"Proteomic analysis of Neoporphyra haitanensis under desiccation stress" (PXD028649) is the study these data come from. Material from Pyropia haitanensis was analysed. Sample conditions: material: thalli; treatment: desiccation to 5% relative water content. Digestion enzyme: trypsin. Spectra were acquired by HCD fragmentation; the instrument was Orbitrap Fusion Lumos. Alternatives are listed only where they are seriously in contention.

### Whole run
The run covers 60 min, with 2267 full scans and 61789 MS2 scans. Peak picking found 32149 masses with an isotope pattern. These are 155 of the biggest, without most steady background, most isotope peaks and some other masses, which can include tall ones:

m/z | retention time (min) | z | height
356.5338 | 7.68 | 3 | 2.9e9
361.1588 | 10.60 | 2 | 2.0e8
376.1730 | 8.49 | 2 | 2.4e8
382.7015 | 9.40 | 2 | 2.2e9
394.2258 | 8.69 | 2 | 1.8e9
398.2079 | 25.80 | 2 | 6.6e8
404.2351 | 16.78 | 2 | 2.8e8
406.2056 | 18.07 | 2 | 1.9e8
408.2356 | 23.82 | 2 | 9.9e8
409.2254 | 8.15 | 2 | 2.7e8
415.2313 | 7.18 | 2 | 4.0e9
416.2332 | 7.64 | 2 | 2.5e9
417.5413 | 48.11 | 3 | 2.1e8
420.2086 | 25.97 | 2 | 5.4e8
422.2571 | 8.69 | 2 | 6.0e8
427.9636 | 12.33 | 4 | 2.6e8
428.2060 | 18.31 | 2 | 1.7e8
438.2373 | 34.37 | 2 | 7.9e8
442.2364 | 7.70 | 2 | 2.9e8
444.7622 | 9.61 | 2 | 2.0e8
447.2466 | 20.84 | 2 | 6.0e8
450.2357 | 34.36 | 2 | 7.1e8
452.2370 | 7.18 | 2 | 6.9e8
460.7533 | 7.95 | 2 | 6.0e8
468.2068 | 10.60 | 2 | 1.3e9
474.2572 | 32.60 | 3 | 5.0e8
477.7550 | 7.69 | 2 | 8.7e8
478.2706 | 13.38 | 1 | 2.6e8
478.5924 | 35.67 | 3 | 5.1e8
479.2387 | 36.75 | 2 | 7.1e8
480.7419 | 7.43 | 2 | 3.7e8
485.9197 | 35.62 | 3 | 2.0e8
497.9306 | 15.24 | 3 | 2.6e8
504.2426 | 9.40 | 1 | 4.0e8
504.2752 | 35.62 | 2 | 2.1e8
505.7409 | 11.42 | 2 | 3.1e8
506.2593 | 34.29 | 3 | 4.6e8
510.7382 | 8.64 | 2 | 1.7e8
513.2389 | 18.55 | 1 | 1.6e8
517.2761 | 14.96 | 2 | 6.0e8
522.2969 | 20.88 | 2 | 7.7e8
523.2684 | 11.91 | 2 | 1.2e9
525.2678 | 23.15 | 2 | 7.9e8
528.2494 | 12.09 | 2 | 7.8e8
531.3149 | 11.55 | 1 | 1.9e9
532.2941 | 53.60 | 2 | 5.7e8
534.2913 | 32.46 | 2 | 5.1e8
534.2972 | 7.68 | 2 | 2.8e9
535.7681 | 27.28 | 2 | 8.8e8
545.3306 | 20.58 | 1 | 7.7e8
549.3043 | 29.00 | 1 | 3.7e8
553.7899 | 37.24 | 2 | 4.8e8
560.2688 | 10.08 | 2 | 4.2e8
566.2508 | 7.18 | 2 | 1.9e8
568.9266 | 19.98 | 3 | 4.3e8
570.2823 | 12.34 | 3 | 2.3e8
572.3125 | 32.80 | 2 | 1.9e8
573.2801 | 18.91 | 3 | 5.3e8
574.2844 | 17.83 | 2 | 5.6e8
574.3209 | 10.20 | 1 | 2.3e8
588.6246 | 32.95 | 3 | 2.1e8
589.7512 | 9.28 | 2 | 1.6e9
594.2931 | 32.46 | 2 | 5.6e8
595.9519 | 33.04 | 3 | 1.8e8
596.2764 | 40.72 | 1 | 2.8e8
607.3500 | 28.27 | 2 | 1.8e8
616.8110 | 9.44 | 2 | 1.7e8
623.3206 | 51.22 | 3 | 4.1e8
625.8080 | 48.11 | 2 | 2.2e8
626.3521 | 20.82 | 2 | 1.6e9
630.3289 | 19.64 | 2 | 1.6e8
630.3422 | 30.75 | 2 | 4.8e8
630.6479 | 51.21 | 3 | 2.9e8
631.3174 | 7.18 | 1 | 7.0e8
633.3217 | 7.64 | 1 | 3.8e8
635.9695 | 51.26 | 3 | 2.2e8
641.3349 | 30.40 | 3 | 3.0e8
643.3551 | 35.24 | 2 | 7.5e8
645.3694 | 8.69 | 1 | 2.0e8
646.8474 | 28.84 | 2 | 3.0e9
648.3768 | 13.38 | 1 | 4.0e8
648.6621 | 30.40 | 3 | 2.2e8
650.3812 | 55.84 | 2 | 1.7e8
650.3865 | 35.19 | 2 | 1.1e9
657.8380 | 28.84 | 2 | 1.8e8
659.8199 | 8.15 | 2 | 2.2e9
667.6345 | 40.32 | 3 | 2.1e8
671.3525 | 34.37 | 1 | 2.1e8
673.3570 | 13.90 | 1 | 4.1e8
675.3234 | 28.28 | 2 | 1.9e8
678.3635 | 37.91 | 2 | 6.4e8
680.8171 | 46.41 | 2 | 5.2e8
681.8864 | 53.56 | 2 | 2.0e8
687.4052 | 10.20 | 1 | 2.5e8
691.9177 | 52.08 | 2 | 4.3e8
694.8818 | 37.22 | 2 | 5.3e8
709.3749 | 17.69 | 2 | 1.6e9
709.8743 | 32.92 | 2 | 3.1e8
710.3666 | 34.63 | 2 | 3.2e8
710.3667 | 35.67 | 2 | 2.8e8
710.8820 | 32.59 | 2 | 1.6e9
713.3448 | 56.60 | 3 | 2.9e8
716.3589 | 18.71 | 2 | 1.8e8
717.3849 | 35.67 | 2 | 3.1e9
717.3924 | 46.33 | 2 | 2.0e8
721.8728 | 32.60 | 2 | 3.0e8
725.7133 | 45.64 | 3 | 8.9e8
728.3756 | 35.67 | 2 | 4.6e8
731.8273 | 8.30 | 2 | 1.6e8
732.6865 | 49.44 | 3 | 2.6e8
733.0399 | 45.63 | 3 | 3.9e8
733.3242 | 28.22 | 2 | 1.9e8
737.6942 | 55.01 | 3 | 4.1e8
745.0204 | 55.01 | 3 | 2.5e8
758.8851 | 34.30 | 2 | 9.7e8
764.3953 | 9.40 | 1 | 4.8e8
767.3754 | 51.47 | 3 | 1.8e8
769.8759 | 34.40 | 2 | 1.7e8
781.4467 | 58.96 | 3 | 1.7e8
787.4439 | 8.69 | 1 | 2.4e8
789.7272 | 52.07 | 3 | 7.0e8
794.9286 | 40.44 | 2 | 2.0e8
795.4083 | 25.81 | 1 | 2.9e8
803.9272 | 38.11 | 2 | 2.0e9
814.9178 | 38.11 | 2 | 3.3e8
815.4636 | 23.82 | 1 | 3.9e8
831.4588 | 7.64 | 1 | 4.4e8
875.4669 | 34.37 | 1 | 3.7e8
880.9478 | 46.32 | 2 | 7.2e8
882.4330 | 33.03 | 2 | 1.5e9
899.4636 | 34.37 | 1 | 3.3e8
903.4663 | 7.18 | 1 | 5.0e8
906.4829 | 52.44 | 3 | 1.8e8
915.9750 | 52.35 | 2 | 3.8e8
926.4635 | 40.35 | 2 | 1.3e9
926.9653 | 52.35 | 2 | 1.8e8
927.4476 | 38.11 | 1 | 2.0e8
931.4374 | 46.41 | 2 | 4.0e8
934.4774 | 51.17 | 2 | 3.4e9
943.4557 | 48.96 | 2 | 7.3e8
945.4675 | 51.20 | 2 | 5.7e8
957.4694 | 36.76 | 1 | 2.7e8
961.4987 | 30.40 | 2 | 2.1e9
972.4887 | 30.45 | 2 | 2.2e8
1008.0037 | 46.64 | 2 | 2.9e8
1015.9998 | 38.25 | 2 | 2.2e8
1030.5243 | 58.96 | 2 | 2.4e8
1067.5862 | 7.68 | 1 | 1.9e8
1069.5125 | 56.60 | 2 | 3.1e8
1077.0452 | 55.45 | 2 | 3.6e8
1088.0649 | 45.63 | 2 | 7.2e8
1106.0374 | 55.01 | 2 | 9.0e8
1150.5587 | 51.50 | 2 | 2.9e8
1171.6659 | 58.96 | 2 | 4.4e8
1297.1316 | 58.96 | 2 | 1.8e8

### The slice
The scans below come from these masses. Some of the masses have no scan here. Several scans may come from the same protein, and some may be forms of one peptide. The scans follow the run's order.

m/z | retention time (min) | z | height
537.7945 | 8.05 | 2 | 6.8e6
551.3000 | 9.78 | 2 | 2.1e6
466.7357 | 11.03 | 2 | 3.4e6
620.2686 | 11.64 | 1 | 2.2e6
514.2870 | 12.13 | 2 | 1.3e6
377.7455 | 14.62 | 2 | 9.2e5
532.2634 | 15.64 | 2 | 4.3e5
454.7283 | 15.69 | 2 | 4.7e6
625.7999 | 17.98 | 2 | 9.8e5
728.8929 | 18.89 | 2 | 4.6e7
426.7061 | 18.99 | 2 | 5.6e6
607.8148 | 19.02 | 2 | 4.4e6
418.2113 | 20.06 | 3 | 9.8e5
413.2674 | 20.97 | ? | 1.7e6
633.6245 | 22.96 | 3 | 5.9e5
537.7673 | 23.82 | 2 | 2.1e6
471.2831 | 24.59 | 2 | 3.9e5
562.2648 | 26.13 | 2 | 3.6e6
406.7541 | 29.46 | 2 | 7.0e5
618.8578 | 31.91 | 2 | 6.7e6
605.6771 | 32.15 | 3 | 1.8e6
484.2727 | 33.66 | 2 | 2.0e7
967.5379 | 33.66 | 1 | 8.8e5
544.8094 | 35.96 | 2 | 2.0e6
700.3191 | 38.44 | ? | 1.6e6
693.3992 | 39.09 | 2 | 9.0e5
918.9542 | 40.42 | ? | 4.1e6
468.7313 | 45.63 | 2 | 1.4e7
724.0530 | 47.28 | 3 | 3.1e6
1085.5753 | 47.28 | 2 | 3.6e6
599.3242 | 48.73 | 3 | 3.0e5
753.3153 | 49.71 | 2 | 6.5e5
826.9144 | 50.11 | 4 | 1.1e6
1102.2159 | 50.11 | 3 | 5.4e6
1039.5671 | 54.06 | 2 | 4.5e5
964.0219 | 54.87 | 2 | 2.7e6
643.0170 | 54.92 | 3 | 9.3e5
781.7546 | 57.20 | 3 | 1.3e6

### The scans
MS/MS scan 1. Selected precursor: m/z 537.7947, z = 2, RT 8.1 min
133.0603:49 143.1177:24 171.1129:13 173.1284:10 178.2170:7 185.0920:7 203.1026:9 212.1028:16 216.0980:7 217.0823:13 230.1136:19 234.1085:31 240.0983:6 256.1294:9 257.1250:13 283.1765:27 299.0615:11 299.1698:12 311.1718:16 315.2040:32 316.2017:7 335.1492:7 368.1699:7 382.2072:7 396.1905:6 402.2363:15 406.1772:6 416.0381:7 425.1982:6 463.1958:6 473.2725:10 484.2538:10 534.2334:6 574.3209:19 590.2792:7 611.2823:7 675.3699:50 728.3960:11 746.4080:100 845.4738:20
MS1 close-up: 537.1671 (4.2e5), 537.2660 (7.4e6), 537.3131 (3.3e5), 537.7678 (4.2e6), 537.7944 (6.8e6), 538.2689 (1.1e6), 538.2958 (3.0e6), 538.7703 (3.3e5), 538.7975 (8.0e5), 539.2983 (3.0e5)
Peak annotations: y3 315.2040, y4 402.2363, y5 473.2725, y6 574.3209, y7 675.3699, y8 746.4080, y9 845.4738, b3 230.1136, y8-H2O 728.3960, b3-H2O 212.1028, b4-H2O 311.1718, b5-H2O 382.2072, internal VA-CO 143.1177, internal VA 171.1129, internal SP 185.0920, internal TT 203.1026, internal ASP 256.1294
First choice: AGTVATTASPAK
Probability correct: 99%

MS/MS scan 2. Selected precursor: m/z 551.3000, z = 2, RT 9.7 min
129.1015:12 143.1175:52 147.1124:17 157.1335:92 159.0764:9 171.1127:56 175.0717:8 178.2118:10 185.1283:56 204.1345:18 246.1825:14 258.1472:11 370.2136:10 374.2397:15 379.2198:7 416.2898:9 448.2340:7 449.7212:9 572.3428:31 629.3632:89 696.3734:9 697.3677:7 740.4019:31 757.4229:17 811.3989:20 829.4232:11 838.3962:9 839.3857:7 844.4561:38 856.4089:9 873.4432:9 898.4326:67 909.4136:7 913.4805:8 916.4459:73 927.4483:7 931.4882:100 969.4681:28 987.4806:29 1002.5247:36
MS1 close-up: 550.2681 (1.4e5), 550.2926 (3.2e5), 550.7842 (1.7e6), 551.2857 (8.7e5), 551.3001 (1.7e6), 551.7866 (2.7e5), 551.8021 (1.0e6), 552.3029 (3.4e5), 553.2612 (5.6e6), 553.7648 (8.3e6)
Peak annotations: y1 147.1124, y2 204.1345, y4 374.2397, y6 572.3428, y7 629.3632, y8 757.4229, y8++ 379.2198, y9 844.4561, y10 931.4882, y11 1002.5247, b2 171.1127, b3 258.1472, y1-H2O 129.1015, y8-NH3 740.4019, y8-H2O++ 370.2136, y10-H2O 913.4805, a2 143.1175, internal AS 159.0764, internal SS 175.0717
First choice: VASSQGPTGLGK
Probability correct: 99%

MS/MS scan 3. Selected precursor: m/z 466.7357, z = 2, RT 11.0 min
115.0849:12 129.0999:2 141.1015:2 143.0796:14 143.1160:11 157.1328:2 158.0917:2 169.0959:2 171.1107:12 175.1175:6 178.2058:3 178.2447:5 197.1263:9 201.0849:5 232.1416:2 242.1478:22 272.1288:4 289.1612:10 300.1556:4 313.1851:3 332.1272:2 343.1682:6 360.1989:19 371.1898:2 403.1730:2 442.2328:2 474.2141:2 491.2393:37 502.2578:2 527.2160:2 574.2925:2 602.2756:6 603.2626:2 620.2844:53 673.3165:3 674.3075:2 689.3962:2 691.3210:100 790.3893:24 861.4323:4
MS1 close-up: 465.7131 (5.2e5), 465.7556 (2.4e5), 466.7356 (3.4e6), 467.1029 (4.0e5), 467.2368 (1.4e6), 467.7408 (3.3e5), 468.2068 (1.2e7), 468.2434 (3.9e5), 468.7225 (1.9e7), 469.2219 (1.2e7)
Peak annotations: y1 175.1175, y2 232.1416, y3 289.1612, y4 360.1989, y5 491.2393, y6 620.2844, y7 691.3210, y8 790.3893, y9 861.4323, b2 143.0796, b3 242.1478, b4 313.1851, b5 442.2328, y1-NH3 158.0917, y4-NH3 343.1682, y5-NH3 474.2141, y6-H2O 602.2756, y6-NH3 603.2626, y7-H2O 673.3165, a2 115.0849, internal AE 201.0849, internal VAE 300.1556, internal AEM 332.1272, internal AVAE 371.1898
First choice: AAVAEMAGGR
Probability correct: 99%

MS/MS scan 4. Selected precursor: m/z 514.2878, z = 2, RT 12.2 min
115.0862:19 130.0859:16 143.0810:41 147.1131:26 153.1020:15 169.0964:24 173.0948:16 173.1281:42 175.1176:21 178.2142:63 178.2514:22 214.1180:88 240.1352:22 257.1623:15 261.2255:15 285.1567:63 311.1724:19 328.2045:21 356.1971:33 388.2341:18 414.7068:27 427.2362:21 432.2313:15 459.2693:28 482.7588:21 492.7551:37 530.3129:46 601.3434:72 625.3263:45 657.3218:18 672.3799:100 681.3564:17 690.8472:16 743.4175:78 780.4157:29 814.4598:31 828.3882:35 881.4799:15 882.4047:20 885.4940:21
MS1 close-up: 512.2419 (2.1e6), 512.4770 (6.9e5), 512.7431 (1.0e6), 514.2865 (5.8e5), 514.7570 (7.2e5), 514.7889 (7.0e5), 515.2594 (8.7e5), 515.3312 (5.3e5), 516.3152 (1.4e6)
Peak annotations: y4 388.2341, y5 459.2693, y6 530.3129, y7 601.3434, y8 672.3799, y9 743.4175, y10 814.4598, y11 885.4940, b2 143.0810, b3 214.1180, b4 285.1567, b5 356.1971, b6 427.2362, a2 115.0862, a4 257.1623
First choice: AAAAAAAAAARAA
Probability correct: 99%

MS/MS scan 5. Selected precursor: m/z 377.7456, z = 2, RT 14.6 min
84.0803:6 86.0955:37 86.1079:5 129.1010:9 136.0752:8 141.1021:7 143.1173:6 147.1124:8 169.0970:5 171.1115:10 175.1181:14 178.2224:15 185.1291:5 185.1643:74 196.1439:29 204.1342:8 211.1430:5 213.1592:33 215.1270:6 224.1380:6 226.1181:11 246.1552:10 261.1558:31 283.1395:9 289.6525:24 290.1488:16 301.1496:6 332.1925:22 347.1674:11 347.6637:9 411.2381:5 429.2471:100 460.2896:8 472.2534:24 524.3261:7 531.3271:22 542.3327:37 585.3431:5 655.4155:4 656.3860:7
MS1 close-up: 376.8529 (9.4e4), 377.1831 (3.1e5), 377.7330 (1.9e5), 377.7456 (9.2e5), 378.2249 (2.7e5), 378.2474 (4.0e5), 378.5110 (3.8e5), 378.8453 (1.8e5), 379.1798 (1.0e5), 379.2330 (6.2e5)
Peak annotations: y1 147.1124, y2 204.1342, y3 261.1558, y4 332.1925, y5 429.2471, y5++ 215.1270, y6 542.3327, y7 655.4155, b2 213.1592, y1-H2O 129.1010, a2 185.1643, internal PA-CO 141.1021, internal PA 169.0970, internal IP 211.1430, internal PAG 226.1181, internal PAGG 283.1395, imm(K-NH3) 84.0803, imm(L/I) 86.0955
First choice: VIIPAGGK
Probability correct: 99%

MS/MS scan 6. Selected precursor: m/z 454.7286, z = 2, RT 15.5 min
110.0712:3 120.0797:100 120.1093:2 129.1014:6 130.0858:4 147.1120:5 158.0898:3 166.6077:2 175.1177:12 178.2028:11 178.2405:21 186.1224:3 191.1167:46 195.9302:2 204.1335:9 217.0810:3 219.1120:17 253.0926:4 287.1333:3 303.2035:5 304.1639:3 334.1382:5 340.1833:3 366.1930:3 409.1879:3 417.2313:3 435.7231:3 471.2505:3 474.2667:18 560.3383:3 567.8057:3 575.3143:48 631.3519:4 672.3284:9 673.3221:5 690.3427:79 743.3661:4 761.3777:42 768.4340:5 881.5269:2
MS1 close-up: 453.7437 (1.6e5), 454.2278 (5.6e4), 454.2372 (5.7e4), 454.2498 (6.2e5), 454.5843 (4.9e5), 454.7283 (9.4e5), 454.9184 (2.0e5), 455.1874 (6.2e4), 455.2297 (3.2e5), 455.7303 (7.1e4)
Peak annotations: y1 175.1177, y2 304.1639, y4 474.2667, y5 575.3143, y6 690.3427, y7 761.3777, b2 219.1120, b3 334.1382, y1-NH3 158.0898, y2-NH3 287.1333, y6-H2O 672.3284, y6-NH3 673.3221, y7-H2O 743.3661, a2 191.1167, internal DT 217.0810, imm(F) 120.0797
First choice: FADTGLER
Probability correct: 99%

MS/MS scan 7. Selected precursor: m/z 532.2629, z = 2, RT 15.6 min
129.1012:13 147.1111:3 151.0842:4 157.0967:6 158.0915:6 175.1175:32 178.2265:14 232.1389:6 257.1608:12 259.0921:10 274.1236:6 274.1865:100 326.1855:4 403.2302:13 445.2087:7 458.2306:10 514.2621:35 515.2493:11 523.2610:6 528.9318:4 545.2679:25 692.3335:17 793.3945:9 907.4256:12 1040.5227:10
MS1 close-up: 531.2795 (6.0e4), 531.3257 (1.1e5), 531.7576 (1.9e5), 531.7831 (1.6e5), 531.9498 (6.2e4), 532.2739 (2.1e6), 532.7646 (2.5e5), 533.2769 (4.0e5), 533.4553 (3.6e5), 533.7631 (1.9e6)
Peak annotations: y1 175.1175, y2 232.1389, y4 458.2306, y5 545.2679, y6 692.3335, y7 793.3945, y8 907.4256, b2 157.0967, y1-NH3 158.0915, y8-H2O++ 445.2087, a2 129.1012, parent-H2O++ 523.2610
First choice: GVNTFSPEGR
Probability correct: 99%

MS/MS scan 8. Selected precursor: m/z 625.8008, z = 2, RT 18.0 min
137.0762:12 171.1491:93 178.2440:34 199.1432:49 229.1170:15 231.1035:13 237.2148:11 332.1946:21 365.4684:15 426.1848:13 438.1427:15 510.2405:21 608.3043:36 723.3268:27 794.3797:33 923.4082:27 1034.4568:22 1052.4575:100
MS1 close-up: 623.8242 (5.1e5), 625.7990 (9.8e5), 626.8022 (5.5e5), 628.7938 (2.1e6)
Peak annotations: y3 332.1946, y5 608.3043, y6 723.3268, y7 794.3797, y8 923.4082, y9 1052.4575, b2 199.1432, y9-H2O 1034.4568, a2 171.1491, internal VE 229.1170
First choice: VVEEADFENAK
Probability correct: 99%

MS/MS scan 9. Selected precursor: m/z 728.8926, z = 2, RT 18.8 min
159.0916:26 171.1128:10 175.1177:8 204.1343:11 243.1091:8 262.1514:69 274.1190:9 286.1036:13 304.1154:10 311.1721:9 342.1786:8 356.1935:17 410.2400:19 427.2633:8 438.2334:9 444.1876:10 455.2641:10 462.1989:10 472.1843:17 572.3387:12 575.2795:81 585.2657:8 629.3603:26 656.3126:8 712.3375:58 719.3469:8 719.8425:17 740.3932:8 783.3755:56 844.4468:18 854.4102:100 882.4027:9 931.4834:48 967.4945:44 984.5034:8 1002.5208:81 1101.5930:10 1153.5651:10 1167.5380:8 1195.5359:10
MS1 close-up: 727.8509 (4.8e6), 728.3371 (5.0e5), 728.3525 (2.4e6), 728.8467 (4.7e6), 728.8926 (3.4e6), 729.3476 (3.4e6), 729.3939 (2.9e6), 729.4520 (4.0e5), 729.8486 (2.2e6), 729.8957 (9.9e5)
Compared with scan 2, the neutral mass is about 355.19 Da heavier. Shared peaks include that scan's y2, y6, y7, y9, y10 and y11.
Peak annotations: y2 204.1343, y6 572.3387, y7 629.3603, y9 844.4468, y10 931.4834, y11 1002.5208, y12 1101.5930, b2 171.1128, b4 356.1935, b5 455.2641, y8-NH3 740.3932, y11-H2O 984.5034, b5-NH3 438.2334, a5 427.2633, internal GAN 243.1091, internal GANV 342.1786
First choice: LGANVASSQGPTGLGK
Probability correct: 99%

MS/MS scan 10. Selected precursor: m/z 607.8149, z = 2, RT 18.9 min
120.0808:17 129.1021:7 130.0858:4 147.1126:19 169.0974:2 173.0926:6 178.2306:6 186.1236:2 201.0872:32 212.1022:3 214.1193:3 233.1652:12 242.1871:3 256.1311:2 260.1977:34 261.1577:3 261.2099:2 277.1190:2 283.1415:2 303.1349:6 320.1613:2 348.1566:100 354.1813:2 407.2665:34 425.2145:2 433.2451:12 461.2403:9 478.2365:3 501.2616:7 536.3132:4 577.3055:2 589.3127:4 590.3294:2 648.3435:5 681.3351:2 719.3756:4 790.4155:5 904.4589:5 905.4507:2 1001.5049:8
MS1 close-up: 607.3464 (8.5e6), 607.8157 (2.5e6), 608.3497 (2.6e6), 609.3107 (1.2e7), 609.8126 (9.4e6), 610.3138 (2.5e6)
Peak annotations: y1 147.1126, y4 478.2365, y5 577.3055, y6 648.3435, y7 719.3756, y8 790.4155, y9 904.4589, y10 1001.5049, y10++ 501.2616, b2 214.1193, b4 425.2145, y1-H2O 129.1021, y1-NH3 130.0858, a2 186.1236
First choice: VNPNAAAVMAEK
Probability correct: 99%

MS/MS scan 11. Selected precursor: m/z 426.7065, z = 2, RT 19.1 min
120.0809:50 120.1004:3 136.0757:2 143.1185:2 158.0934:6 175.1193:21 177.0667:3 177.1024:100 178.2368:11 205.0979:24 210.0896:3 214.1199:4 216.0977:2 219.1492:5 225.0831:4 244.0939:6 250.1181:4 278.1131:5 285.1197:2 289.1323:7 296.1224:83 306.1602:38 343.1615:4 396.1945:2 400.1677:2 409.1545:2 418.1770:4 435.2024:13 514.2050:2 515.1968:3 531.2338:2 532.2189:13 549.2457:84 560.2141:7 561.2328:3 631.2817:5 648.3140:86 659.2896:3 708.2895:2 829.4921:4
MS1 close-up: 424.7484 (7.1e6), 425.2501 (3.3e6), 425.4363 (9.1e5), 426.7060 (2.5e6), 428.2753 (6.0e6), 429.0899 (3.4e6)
Peak annotations: y1 175.1193, y2 306.1602, y3 435.2024, y4 549.2457, y5 648.3140, b2 205.0979, y1-NH3 158.0934, y2-NH3 289.1323, y3-NH3 418.1770, y4-H2O 531.2338, y4-NH3 532.2189, y5-NH3 631.2817, a2 177.1024, internal VN 214.1199, internal NE-CO 216.0977, internal NE 244.0939, internal VNE 343.1615, imm(F) 120.0809
First choice: GFVNEMR
Probability correct: 99%

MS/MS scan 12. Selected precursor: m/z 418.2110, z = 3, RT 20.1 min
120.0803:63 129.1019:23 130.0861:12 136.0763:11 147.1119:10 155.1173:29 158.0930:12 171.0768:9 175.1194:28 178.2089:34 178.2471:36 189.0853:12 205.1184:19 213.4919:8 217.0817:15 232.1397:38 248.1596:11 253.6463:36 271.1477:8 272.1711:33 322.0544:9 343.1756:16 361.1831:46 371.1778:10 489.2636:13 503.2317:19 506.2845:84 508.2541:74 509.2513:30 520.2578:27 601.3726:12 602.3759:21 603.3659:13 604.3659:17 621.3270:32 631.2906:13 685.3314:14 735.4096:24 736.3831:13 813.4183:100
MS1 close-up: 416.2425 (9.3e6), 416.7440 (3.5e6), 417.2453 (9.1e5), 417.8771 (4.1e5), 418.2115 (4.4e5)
Peak annotations: y1 175.1194, y2 232.1397, y3 361.1831, y4 508.2541, y5 621.3270, b4 503.2317, b5 631.2906, y1-NH3 158.0930, y3-H2O 343.1756, b3-NH3 371.1778, imm(F) 120.0803
First choice: KMQDQLFEGR with an M+1 precursor
Probability correct: 99%

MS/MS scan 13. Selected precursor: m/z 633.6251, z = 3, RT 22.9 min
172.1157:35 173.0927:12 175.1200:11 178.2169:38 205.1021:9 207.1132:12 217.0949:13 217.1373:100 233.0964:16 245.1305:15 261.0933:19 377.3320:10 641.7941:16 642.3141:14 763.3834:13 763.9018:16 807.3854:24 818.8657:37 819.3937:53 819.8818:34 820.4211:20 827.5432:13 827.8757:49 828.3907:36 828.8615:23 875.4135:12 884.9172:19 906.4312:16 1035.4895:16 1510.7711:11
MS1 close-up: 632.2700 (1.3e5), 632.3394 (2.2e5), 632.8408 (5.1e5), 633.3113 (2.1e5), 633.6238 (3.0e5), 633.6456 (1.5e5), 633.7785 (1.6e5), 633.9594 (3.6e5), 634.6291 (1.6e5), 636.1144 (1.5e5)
Peak annotations: none made
First choice: no reliable match

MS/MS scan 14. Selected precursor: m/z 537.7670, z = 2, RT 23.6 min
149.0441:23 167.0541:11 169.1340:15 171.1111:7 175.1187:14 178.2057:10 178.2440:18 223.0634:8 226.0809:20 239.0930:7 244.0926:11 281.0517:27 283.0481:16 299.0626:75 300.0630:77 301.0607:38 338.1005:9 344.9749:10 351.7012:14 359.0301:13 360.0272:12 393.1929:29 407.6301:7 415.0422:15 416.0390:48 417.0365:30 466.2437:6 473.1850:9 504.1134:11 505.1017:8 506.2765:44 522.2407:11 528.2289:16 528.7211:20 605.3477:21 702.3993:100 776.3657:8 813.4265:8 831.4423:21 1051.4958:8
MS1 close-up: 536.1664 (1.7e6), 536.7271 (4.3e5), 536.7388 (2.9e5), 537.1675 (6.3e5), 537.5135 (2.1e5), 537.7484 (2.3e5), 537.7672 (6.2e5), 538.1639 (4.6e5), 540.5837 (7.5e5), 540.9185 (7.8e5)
Peak annotations: y1 175.1187, y3 393.1929, y4 506.2765, y5 605.3477, y6 702.3993, y6++ 351.7012, y7 831.4423, b2 244.0926, y7-H2O 813.4265, b2-H2O 226.0809
First choice: ENEPVLSMR
Probability correct: 99%

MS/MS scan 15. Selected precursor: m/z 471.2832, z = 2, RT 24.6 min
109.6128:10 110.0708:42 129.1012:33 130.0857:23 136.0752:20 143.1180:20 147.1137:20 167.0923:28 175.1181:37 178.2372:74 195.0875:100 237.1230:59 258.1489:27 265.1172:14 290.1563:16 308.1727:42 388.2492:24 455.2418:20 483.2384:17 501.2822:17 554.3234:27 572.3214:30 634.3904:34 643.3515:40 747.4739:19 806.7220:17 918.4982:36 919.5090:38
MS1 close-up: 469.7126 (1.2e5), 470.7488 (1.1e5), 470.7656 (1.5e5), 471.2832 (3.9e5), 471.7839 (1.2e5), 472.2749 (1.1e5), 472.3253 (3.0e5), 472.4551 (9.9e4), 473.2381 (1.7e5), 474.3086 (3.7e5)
Peak annotations: y1 147.1137, y3 388.2492, y5 634.3904, y6 747.4739, b2 195.0875, b3 308.1727, b4 455.2418, y1-H2O 129.1012, y1-NH3 130.0857, y2-NH3 258.1489, b3-H2O 290.1563, a2 167.0923, imm(H) 110.0708
First choice: GHLFVLQK
Probability correct: 80%

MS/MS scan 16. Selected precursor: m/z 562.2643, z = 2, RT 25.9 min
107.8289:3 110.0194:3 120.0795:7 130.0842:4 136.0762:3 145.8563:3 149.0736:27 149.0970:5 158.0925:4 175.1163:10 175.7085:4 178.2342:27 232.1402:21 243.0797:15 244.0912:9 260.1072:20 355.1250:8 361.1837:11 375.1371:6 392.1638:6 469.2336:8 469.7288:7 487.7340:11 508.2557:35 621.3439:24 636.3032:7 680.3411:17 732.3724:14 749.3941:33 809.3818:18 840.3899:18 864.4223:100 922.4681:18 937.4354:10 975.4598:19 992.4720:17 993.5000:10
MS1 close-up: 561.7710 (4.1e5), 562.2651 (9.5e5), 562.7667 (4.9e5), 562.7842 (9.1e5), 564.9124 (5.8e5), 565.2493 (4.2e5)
Peak annotations: y1 175.1163, y2 232.1402, y3 361.1837, y4 508.2557, y5 621.3439, y6 749.3941, y7 864.4223, y8 992.4720, b2 260.1072, b3 375.1371, y1-NH3 158.0925, y6-NH3 732.3724, y8-NH3 975.4598, y8-H2O++ 487.7340, b2-NH3 243.0797, internal QD 244.0912, imm(F) 120.0795
First choice: MQDQLFEGR
Probability correct: 99%

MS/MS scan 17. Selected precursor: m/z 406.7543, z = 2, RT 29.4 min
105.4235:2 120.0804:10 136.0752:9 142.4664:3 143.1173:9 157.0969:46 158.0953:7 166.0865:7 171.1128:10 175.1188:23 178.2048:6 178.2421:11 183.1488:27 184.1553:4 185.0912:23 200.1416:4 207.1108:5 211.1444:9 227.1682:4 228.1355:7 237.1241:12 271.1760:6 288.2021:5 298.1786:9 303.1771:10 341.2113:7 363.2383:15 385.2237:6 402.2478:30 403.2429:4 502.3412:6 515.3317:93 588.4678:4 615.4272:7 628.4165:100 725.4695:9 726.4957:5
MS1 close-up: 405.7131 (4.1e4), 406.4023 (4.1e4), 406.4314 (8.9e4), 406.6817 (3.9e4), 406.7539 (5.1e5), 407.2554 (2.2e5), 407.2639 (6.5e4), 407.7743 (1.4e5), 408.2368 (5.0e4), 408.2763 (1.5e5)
Peak annotations: y1 175.1188, y2 288.2021, y3 402.2478, y4 515.3317, y5 628.4165, y6 725.4695, y6++ 363.2383, b2 185.0912, b3 298.1786, y1-NH3 158.0953, y2-NH3 271.1760, y3-NH3 385.2237, a2 157.0969, internal PL-CO 183.1488, internal LN-CO 200.1416, internal PL 211.1444, internal LN 228.1355
First choice: SPLLNIR
Probability correct: 99%

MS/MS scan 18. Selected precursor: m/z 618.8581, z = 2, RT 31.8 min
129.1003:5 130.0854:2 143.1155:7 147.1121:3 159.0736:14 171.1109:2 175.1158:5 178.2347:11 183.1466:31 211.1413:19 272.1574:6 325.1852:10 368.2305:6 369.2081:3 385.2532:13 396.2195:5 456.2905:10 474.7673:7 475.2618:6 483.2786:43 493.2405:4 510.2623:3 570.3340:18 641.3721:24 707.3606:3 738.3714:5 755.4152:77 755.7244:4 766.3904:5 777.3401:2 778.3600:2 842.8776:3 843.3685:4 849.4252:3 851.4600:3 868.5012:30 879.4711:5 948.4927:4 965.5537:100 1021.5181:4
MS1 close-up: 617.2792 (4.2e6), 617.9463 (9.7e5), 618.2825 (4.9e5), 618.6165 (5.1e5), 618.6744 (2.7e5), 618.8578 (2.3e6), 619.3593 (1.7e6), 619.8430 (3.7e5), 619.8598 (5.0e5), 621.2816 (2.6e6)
Peak annotations: y1 175.1158, y3 385.2532, y4 456.2905, y5 570.3340, y6 641.3721, y7 755.4152, y8 868.5012, y9 965.5537, y9++ 483.2786, b2 159.0736, b3 272.1574, b4 369.2081, y3-NH3 368.2305, y8-NH3 851.4600, y9-NH3++ 474.7673, internal GL-CO 143.1155, internal GL 171.1109, internal LP-CO 183.1466, internal LP 211.1413, internal PLN 325.1852, internal PLNA 396.2195, internal PLNAN 510.2623
First choice: TGLPLNANAPIR
Probability correct: 99%

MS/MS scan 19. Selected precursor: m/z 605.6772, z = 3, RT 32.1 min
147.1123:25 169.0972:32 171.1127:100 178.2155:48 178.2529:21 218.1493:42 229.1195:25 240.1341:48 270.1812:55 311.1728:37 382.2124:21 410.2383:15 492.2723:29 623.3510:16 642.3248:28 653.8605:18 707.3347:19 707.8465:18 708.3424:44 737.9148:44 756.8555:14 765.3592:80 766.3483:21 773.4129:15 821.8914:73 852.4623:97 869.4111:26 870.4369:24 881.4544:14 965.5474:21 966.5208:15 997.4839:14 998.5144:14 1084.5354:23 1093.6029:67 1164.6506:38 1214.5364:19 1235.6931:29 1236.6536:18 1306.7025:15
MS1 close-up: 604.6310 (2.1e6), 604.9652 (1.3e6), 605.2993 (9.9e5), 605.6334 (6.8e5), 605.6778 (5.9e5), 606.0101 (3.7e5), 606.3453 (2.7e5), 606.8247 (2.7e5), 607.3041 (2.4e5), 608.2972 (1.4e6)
Peak annotations: y1 147.1123, y6 642.3248, y8 852.4623, y9 965.5474, y11 1093.6029, y12 1164.6506, y13 1235.6931, y14 1306.7025, y14++ 653.8605, y16++ 737.9148, y17++ 773.4129, b2 171.1127, b3 270.1812, internal AP 169.0972, internal APA 240.1341, internal APAA 311.1728, internal PAAAA 382.2124
First choice: AVVAPAAAAGALPIHEAASK
Probability correct: 99%

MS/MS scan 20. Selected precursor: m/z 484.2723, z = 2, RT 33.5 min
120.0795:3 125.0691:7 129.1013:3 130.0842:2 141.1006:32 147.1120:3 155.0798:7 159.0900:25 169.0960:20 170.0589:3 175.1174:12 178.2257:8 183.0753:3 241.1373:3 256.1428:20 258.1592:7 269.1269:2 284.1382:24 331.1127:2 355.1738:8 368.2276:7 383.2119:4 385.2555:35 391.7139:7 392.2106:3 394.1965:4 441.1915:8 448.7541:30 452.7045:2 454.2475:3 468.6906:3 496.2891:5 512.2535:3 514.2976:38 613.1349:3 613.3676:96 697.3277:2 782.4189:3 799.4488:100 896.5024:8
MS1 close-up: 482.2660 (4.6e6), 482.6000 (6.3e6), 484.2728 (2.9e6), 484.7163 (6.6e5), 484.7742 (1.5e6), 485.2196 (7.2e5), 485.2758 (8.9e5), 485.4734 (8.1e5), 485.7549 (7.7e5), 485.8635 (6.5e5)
Peak annotations: y1 175.1174, y3 385.2555, y4 514.2976, y5 613.3676, y6 799.4488, y7 896.5024, y7++ 448.7541, b2 169.0960, b3 355.1738, b4 454.2475, y3-NH3 368.2276, y4-H2O 496.2891, y6-NH3 782.4189, y6-NH3++ 391.7139, a2 141.1006, internal PW-CO 256.1428, internal PW 284.1382, internal PWVE 512.2535, imm(W) 159.0900
First choice: APWVEPLR
Probability correct: 99%

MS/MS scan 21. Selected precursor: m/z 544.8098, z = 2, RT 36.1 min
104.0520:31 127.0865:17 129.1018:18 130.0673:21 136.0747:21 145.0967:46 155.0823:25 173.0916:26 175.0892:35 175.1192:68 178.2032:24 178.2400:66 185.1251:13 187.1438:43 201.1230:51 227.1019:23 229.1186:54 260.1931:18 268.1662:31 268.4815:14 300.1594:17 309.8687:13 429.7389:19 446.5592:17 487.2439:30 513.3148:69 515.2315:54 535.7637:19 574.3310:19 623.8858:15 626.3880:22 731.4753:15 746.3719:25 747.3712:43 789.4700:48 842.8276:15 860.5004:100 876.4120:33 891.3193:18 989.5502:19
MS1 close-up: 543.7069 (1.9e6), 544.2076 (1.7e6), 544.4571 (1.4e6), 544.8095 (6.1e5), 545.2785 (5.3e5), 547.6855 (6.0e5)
Peak annotations: y1 175.1192, y4 513.3148, y5 626.3880, y6 789.4700, y7 860.5004, y8 989.5502, b2 229.1186, b3 300.1594, a2 201.1230, imm(Y) 136.0747
First choice: VEAYLPQLR
Probability correct: 99%

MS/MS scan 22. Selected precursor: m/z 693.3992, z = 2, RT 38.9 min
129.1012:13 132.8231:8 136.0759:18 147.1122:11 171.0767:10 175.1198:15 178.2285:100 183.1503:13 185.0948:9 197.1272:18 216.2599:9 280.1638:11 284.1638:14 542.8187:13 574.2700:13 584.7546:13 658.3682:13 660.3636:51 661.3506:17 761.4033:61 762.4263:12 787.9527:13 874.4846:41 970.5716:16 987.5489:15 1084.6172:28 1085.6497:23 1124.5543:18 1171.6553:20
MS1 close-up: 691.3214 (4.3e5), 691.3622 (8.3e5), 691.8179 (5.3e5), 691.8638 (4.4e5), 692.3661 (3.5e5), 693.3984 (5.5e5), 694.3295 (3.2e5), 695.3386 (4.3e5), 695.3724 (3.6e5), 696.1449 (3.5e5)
Peak annotations: y1 147.1122, y6 660.3636, y7 761.4033, y8 874.4846, y10 1084.6172, y10++ 542.8187, y11 1171.6553, y1-H2O 129.1012, b2-H2O 197.1272, b3-H2O 284.1638
First choice: LTSPLLTPSSIEK
Probability correct: 99%

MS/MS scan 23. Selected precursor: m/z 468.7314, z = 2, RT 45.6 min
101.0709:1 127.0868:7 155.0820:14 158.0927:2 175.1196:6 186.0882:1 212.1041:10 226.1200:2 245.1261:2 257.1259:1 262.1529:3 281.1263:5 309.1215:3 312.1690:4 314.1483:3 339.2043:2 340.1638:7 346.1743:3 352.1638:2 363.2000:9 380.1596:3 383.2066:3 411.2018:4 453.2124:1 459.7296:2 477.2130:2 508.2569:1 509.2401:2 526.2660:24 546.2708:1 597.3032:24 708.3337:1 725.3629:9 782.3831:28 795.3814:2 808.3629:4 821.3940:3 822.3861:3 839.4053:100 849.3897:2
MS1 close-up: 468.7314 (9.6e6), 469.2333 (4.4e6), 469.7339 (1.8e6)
Peak annotations: y1 175.1196, y2 262.1529, y7 725.3629, y8 782.3831, y9 839.4053, b2 155.0820, b3 212.1041, y1-NH3 158.0927, y2-NH3 245.1261, y7-NH3 708.3337, y9-H2O 821.3940, y9-NH3 822.3861, y9-H2O++ 411.2018, a2 127.0868, parent-H2O++ 459.7296
First choice: PGGGYATASR
Probability correct: 70%
Lower-ranked matches: PGGGAYTASR 30%
The order of two neighbouring residues is in doubt.

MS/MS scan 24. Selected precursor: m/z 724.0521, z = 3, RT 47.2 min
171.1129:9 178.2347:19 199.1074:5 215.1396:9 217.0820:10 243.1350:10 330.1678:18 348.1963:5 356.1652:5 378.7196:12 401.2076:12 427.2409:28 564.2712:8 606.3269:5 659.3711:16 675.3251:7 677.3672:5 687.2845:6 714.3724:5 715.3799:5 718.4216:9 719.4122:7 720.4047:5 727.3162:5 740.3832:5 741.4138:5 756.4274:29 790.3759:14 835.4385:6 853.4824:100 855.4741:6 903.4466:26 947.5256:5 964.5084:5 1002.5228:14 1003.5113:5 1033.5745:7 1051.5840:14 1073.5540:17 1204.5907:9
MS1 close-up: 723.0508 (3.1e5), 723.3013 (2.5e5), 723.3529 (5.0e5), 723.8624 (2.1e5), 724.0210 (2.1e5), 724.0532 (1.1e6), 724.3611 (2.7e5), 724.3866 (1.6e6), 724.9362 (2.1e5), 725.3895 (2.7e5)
Peak annotations: y7 659.3711, y8 756.4274, y8++ 378.7196, y9 853.4824, y9++ 427.2409, y11 1051.5840, b2 217.0820, b3 330.1678, b4 401.2076, b5 564.2712, b6 677.3672, b8 835.4385, y11-H2O 1033.5745, internal LG 171.1129, internal PT 199.1074, internal LAY 348.1963
First choice: TDLAYLASLGNPTPPPTAAATK
Probability correct: 90%

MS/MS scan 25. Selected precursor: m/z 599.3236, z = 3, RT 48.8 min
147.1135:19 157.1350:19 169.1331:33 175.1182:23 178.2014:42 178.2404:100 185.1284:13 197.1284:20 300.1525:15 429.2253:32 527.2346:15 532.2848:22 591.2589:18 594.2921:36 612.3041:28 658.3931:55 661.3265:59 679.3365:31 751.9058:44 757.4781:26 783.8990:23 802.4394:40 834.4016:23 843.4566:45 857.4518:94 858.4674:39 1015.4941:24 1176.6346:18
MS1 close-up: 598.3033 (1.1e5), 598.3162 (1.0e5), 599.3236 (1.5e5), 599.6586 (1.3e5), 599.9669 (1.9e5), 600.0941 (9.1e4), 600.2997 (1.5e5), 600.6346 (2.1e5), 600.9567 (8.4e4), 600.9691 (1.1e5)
Peak annotations: none made
First choice: no confident match

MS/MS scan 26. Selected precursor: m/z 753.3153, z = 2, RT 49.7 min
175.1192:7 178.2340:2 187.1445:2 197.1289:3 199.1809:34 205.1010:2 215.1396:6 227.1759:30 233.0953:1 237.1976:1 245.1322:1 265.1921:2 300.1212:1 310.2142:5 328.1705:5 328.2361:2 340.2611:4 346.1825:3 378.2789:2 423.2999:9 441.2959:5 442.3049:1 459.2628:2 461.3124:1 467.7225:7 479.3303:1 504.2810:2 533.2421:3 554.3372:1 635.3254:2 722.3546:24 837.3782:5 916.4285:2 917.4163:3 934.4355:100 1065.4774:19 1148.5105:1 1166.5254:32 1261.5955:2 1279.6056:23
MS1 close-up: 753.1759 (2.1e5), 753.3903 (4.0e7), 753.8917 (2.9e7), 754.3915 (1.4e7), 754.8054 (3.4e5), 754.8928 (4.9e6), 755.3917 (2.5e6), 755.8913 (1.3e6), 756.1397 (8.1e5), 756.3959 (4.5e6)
Peak annotations: none made
First choice: none found
A peptide near this m/z would explain some peaks: LILTMPDSMSIER (2+), giving y1 175.1192, b2 227.1759, b3 340.2611, y4 504.2810, y6 722.3546, y7 837.3782, y8 934.4355, y9 1065.4774, y10 1166.5254, y11 1279.6056

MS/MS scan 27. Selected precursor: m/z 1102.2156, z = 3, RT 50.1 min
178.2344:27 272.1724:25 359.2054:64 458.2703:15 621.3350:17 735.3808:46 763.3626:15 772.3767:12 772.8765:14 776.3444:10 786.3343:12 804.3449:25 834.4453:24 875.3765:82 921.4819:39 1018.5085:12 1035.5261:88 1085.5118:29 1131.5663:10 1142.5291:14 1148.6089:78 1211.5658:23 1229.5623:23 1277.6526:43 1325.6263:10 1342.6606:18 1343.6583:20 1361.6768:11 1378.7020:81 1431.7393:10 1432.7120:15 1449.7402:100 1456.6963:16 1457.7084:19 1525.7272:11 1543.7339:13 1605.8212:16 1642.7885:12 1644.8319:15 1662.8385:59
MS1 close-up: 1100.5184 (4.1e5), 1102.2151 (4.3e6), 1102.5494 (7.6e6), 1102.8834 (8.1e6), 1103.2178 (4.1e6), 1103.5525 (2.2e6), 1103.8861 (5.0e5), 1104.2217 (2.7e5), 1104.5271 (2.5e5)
Peak annotations: y2 272.1724, y3 359.2054, y4 458.2703, y5 621.3350, y6 735.3808, y7 834.4453, y8 921.4819, y9 1035.5261, y10 1148.6089, y11 1277.6526, y12 1378.7020, y13 1449.7402, y15 1605.8212, y16 1662.8385, b7 804.3449, b8 875.3765, b10 1085.5118, b11 1142.5291, b12 1229.5623, b13 1342.6606, b14 1456.6963, b15 1543.7339, b15++ 772.3767, b16 1642.7885, y9-NH3 1018.5085, y10-NH3 1131.5663, y12-NH3 1361.6768, y13-H2O 1431.7393, y13-NH3 1432.7120, y16-H2O 1644.8319, b7-H2O 786.3343, b12-H2O 1211.5658, b15-H2O 1525.7272, b15-H2O++ 763.3626, a7 776.3444, b15++ isotope 772.8765, b13 isotope 1343.6583, b14 isotope 1457.7084
First choice: AAEYMTHAPLGSLNSVGGVATEINSVNYVSPR
Probability correct: 99%

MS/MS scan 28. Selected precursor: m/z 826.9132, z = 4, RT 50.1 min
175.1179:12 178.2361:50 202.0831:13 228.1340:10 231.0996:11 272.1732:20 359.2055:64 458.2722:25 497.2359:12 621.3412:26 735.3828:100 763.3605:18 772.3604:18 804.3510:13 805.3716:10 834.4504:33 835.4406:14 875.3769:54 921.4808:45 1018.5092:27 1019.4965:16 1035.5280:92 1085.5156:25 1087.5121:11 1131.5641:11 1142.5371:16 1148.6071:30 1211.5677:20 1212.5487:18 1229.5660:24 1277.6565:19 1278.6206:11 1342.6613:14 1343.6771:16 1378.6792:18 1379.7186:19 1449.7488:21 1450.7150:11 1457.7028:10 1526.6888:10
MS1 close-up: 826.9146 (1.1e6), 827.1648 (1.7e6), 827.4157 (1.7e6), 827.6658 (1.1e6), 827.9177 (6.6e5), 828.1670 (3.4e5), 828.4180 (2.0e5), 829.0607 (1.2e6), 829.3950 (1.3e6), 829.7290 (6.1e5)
The same neutral mass as scan 27, at another charge and at about the same time. Recurring here: scan 27's y5, y6, y7, y8, y9, y10, y11 and y13.
Peak annotations: y1 175.1179, y2 272.1732, y3 359.2055, y4 458.2722, y5 621.3412, y6 735.3828, y7 834.4504, y8 921.4808, y9 1035.5280, y10 1148.6071, y11 1277.6565, y13 1449.7488, b7 804.3510, b8 875.3769, b10 1085.5156, b11 1142.5371, b12 1229.5660, b13 1342.6613, b15++ 772.3604, y9-NH3 1018.5092, b12-H2O 1211.5677, b15-NH3 1526.6888, b15-H2O++ 763.3605, internal NS 202.0831, internal LN 228.1340, internal TE 231.0996
First choice: AAEYMTHAPLGSLNSVGGVATEINSVNYVSPR
Probability correct: 99%

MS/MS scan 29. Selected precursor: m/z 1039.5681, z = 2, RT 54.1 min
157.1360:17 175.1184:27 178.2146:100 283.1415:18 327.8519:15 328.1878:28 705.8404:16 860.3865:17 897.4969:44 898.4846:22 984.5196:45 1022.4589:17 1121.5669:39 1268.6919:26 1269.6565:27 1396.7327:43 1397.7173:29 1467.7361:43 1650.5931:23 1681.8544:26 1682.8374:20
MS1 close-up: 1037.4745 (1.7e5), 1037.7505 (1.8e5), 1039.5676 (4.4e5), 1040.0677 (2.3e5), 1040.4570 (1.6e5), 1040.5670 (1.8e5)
Peak annotations: y1 175.1184, y9 897.4969, y10 984.5196, y11 1121.5669, y14 1396.7327, y15 1467.7361, y17 1681.8544, a2 157.1360, internal VLD 328.1878
First choice: AIVLDVAGAFHSPLMAPAAAR
Probability correct: 90%

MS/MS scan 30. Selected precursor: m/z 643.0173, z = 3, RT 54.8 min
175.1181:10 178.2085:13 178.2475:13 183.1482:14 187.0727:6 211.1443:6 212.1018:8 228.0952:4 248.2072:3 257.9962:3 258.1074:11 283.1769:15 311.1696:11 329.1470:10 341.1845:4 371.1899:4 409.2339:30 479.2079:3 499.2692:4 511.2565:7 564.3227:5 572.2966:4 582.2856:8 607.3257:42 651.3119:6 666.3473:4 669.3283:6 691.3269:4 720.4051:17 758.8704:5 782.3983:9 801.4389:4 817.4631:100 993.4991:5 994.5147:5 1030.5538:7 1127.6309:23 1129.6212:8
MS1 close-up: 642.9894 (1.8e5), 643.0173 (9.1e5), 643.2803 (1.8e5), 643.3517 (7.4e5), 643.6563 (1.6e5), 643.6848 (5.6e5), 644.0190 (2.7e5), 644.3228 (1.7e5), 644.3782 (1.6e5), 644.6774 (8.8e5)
Peak annotations: y1 175.1181, y5 607.3257, y6 720.4051, y7 817.4631, y7++ 409.2339, y10 1030.5538, y11 1127.6309, y11++ 564.3227, b2 187.0727, b3 258.1074, b4 329.1470, b7-H2O 582.2856, b8-H2O 669.3283, b9-H2O 782.3983, b12-H2O 993.4991, internal LP-CO 183.1482, internal LP 211.1443, internal PGG 212.1018
First choice: ADAALGTSLPGGVPLSTLMR
Probability correct: 90%

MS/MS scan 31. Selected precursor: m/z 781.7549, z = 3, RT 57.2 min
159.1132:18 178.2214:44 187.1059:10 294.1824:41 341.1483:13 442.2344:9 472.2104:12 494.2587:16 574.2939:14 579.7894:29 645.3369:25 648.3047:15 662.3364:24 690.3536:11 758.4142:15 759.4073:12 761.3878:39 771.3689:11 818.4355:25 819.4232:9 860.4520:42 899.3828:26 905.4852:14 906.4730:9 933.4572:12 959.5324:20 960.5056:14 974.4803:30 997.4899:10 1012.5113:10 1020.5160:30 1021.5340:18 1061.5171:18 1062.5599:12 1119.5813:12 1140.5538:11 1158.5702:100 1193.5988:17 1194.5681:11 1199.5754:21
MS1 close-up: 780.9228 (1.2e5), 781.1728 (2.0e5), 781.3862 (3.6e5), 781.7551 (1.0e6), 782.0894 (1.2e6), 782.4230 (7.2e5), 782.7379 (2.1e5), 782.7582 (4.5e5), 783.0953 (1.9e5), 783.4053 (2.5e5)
Peak annotations: y6 662.3364, y8 818.4355, y9 933.4572, y11 1061.5171, y12 1158.5702, y12++ 579.7894, b7 690.3536, b8 761.3878, b9 860.4520, b10 959.5324, y12-H2O 1140.5538, internal PGAD 341.1483
First choice: YGEVVAAAVVLLPGADGVTADDIK
Probability correct: 90%

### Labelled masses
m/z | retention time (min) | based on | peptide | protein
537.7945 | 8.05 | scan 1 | AGTVATTASPAK | Uncharacterized protein (A0ACC3C6M0)
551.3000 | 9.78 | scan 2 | VASSQGPTGLGK | psbC
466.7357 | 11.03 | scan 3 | AAVAEMAGGR | Uncharacterized protein (A0ACC3C6M0)
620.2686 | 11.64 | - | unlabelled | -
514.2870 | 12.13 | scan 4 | AAAAAAAAAARAA | a variant or close relative of Uncharacterized protein (A0ACC3BLK1)
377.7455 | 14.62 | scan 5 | VIIPAGGK | Uncharacterized protein (A0ACC3CG36)
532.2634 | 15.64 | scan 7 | GVNTFSPEGR | Uncharacterized protein (A0ACC3CFN5)
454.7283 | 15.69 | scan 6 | FADTGLER | Uncharacterized protein (A0ACC3C5Z6)
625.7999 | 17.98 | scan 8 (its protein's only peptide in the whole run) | VVEEADFENAK | Uncharacterized protein (A0ACC3BZ77) (rests on one peptide)
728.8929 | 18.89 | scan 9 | LGANVASSQGPTGLGK | psbC
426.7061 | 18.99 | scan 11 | GFVNEMR | Uncharacterized protein (A0ACC3C5Z6)
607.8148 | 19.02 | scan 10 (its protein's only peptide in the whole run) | VNPNAAAVMAEK | Uncharacterized protein (A0ACC3BTB5) (rests on one peptide)
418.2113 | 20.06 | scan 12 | KMQDQLFEGR with an M+1 precursor | Uncharacterized protein (A0ACC3C5Z6)
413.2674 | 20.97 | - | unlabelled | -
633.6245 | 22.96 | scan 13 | unlabelled | -
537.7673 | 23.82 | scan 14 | ENEPVLSMR | psbC
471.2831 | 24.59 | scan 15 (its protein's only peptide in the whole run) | GHLFVLQK (uncertain) | Uncharacterized protein (A0ACC3CJN5), if the peptide is right (rests on one peptide)
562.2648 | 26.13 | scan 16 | MQDQLFEGR | Uncharacterized protein (A0ACC3C5Z6)
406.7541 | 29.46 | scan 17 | SPLLNIR | Uncharacterized protein (A0ACC3BJ46)
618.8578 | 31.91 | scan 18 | TGLPLNANAPIR | Uncharacterized protein (A0ACC3C0T7)
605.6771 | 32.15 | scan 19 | AVVAPAAAAGALPIHEAASK | Uncharacterized protein (A0ACC3CG36)
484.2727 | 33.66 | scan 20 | APWVEPLR | psbC
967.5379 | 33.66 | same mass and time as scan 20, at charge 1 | APWVEPLR | psbC
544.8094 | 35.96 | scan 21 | VEAYLPQLR | Uncharacterized protein (A0ACC3BJ46)
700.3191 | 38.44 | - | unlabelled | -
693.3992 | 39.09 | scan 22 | LTSPLLTPSSIEK | Uncharacterized protein (A0ACC3CFN5)
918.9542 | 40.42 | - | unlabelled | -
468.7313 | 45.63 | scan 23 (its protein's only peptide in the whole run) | PGGGYATASR (uncertain) | Uncharacterized protein (A0ACC3BKH6), if the peptide is right (rests on one peptide)
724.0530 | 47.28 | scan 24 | TDLAYLASLGNPTPPPTAAATK | Uncharacterized protein (A0ACC3C5Z6)
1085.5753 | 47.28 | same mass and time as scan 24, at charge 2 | TDLAYLASLGNPTPPPTAAATK | Uncharacterized protein (A0ACC3C5Z6)
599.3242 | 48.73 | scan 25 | unlabelled | -
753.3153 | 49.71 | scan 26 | unlabelled | -
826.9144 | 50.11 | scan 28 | AAEYMTHAPLGSLNSVGGVATEINSVNYVSPR | psbC
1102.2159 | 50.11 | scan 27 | AAEYMTHAPLGSLNSVGGVATEINSVNYVSPR | psbC
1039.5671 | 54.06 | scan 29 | AIVLDVAGAFHSPLMAPAAAR | Uncharacterized protein (A0ACC3BLK1)
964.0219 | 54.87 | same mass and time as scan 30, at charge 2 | ADAALGTSLPGGVPLSTLMR | Uncharacterized protein (A0ACC3BLK1)
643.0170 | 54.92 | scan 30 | ADAALGTSLPGGVPLSTLMR | Uncharacterized protein (A0ACC3BLK1)
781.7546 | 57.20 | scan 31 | YGEVVAAAVVLLPGADGVTADDIK | Uncharacterized protein (A0ACC3CG36)

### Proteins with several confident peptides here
- Scans 1 and 3: 2 peptides of Uncharacterized protein (I4F81_008229, A0ACC3C6M0, Pyropia yezoensis). These scans cover residues 183-194 and 298-307 of its 360 residues.
- Scans 2, 9, 14, 20, 27 and 28: 5 peptides of Photosystem II CP43 reaction center protein (psbC, Q1XDD1, Pyropia yezoensis). These scans cover residues 339-354, 378-385, 407-438 and 477-485 of its 488 residues.
- Scans 4, 29 and 30: 3 peptides of Uncharacterized protein (I4F81_001388, A0ACC3BLK1, Pyropia yezoensis) or of its close relatives.
- Scans 5, 19 and 31: 3 peptides of Uncharacterized protein (I4F81_011733, A0ACC3CG36, Pyropia yezoensis). These scans cover residues 238-257, 365-372 and 583-606 of its 651 residues.
- Scans 6, 11, 12, 16 and 24: 5 peptides of Uncharacterized protein (I4F81_007821, A0ACC3C5Z6, Pyropia yezoensis). These scans cover residues 77-83, 148-155, 161-182 and 218-227 of its 286 residues.
- Scans 7 and 22: 2 peptides of Uncharacterized protein (I4F81_011507, A0ACC3CFN5, Pyropia yezoensis). These scans cover residues 11-20 and 54-66 of its 244 residues.
- Scans 17 and 21: 2 peptides of Uncharacterized protein (I4F81_000541, A0ACC3BJ46, Pyropia yezoensis). These scans cover residues 61-69 and 103-109 of its 192 residues.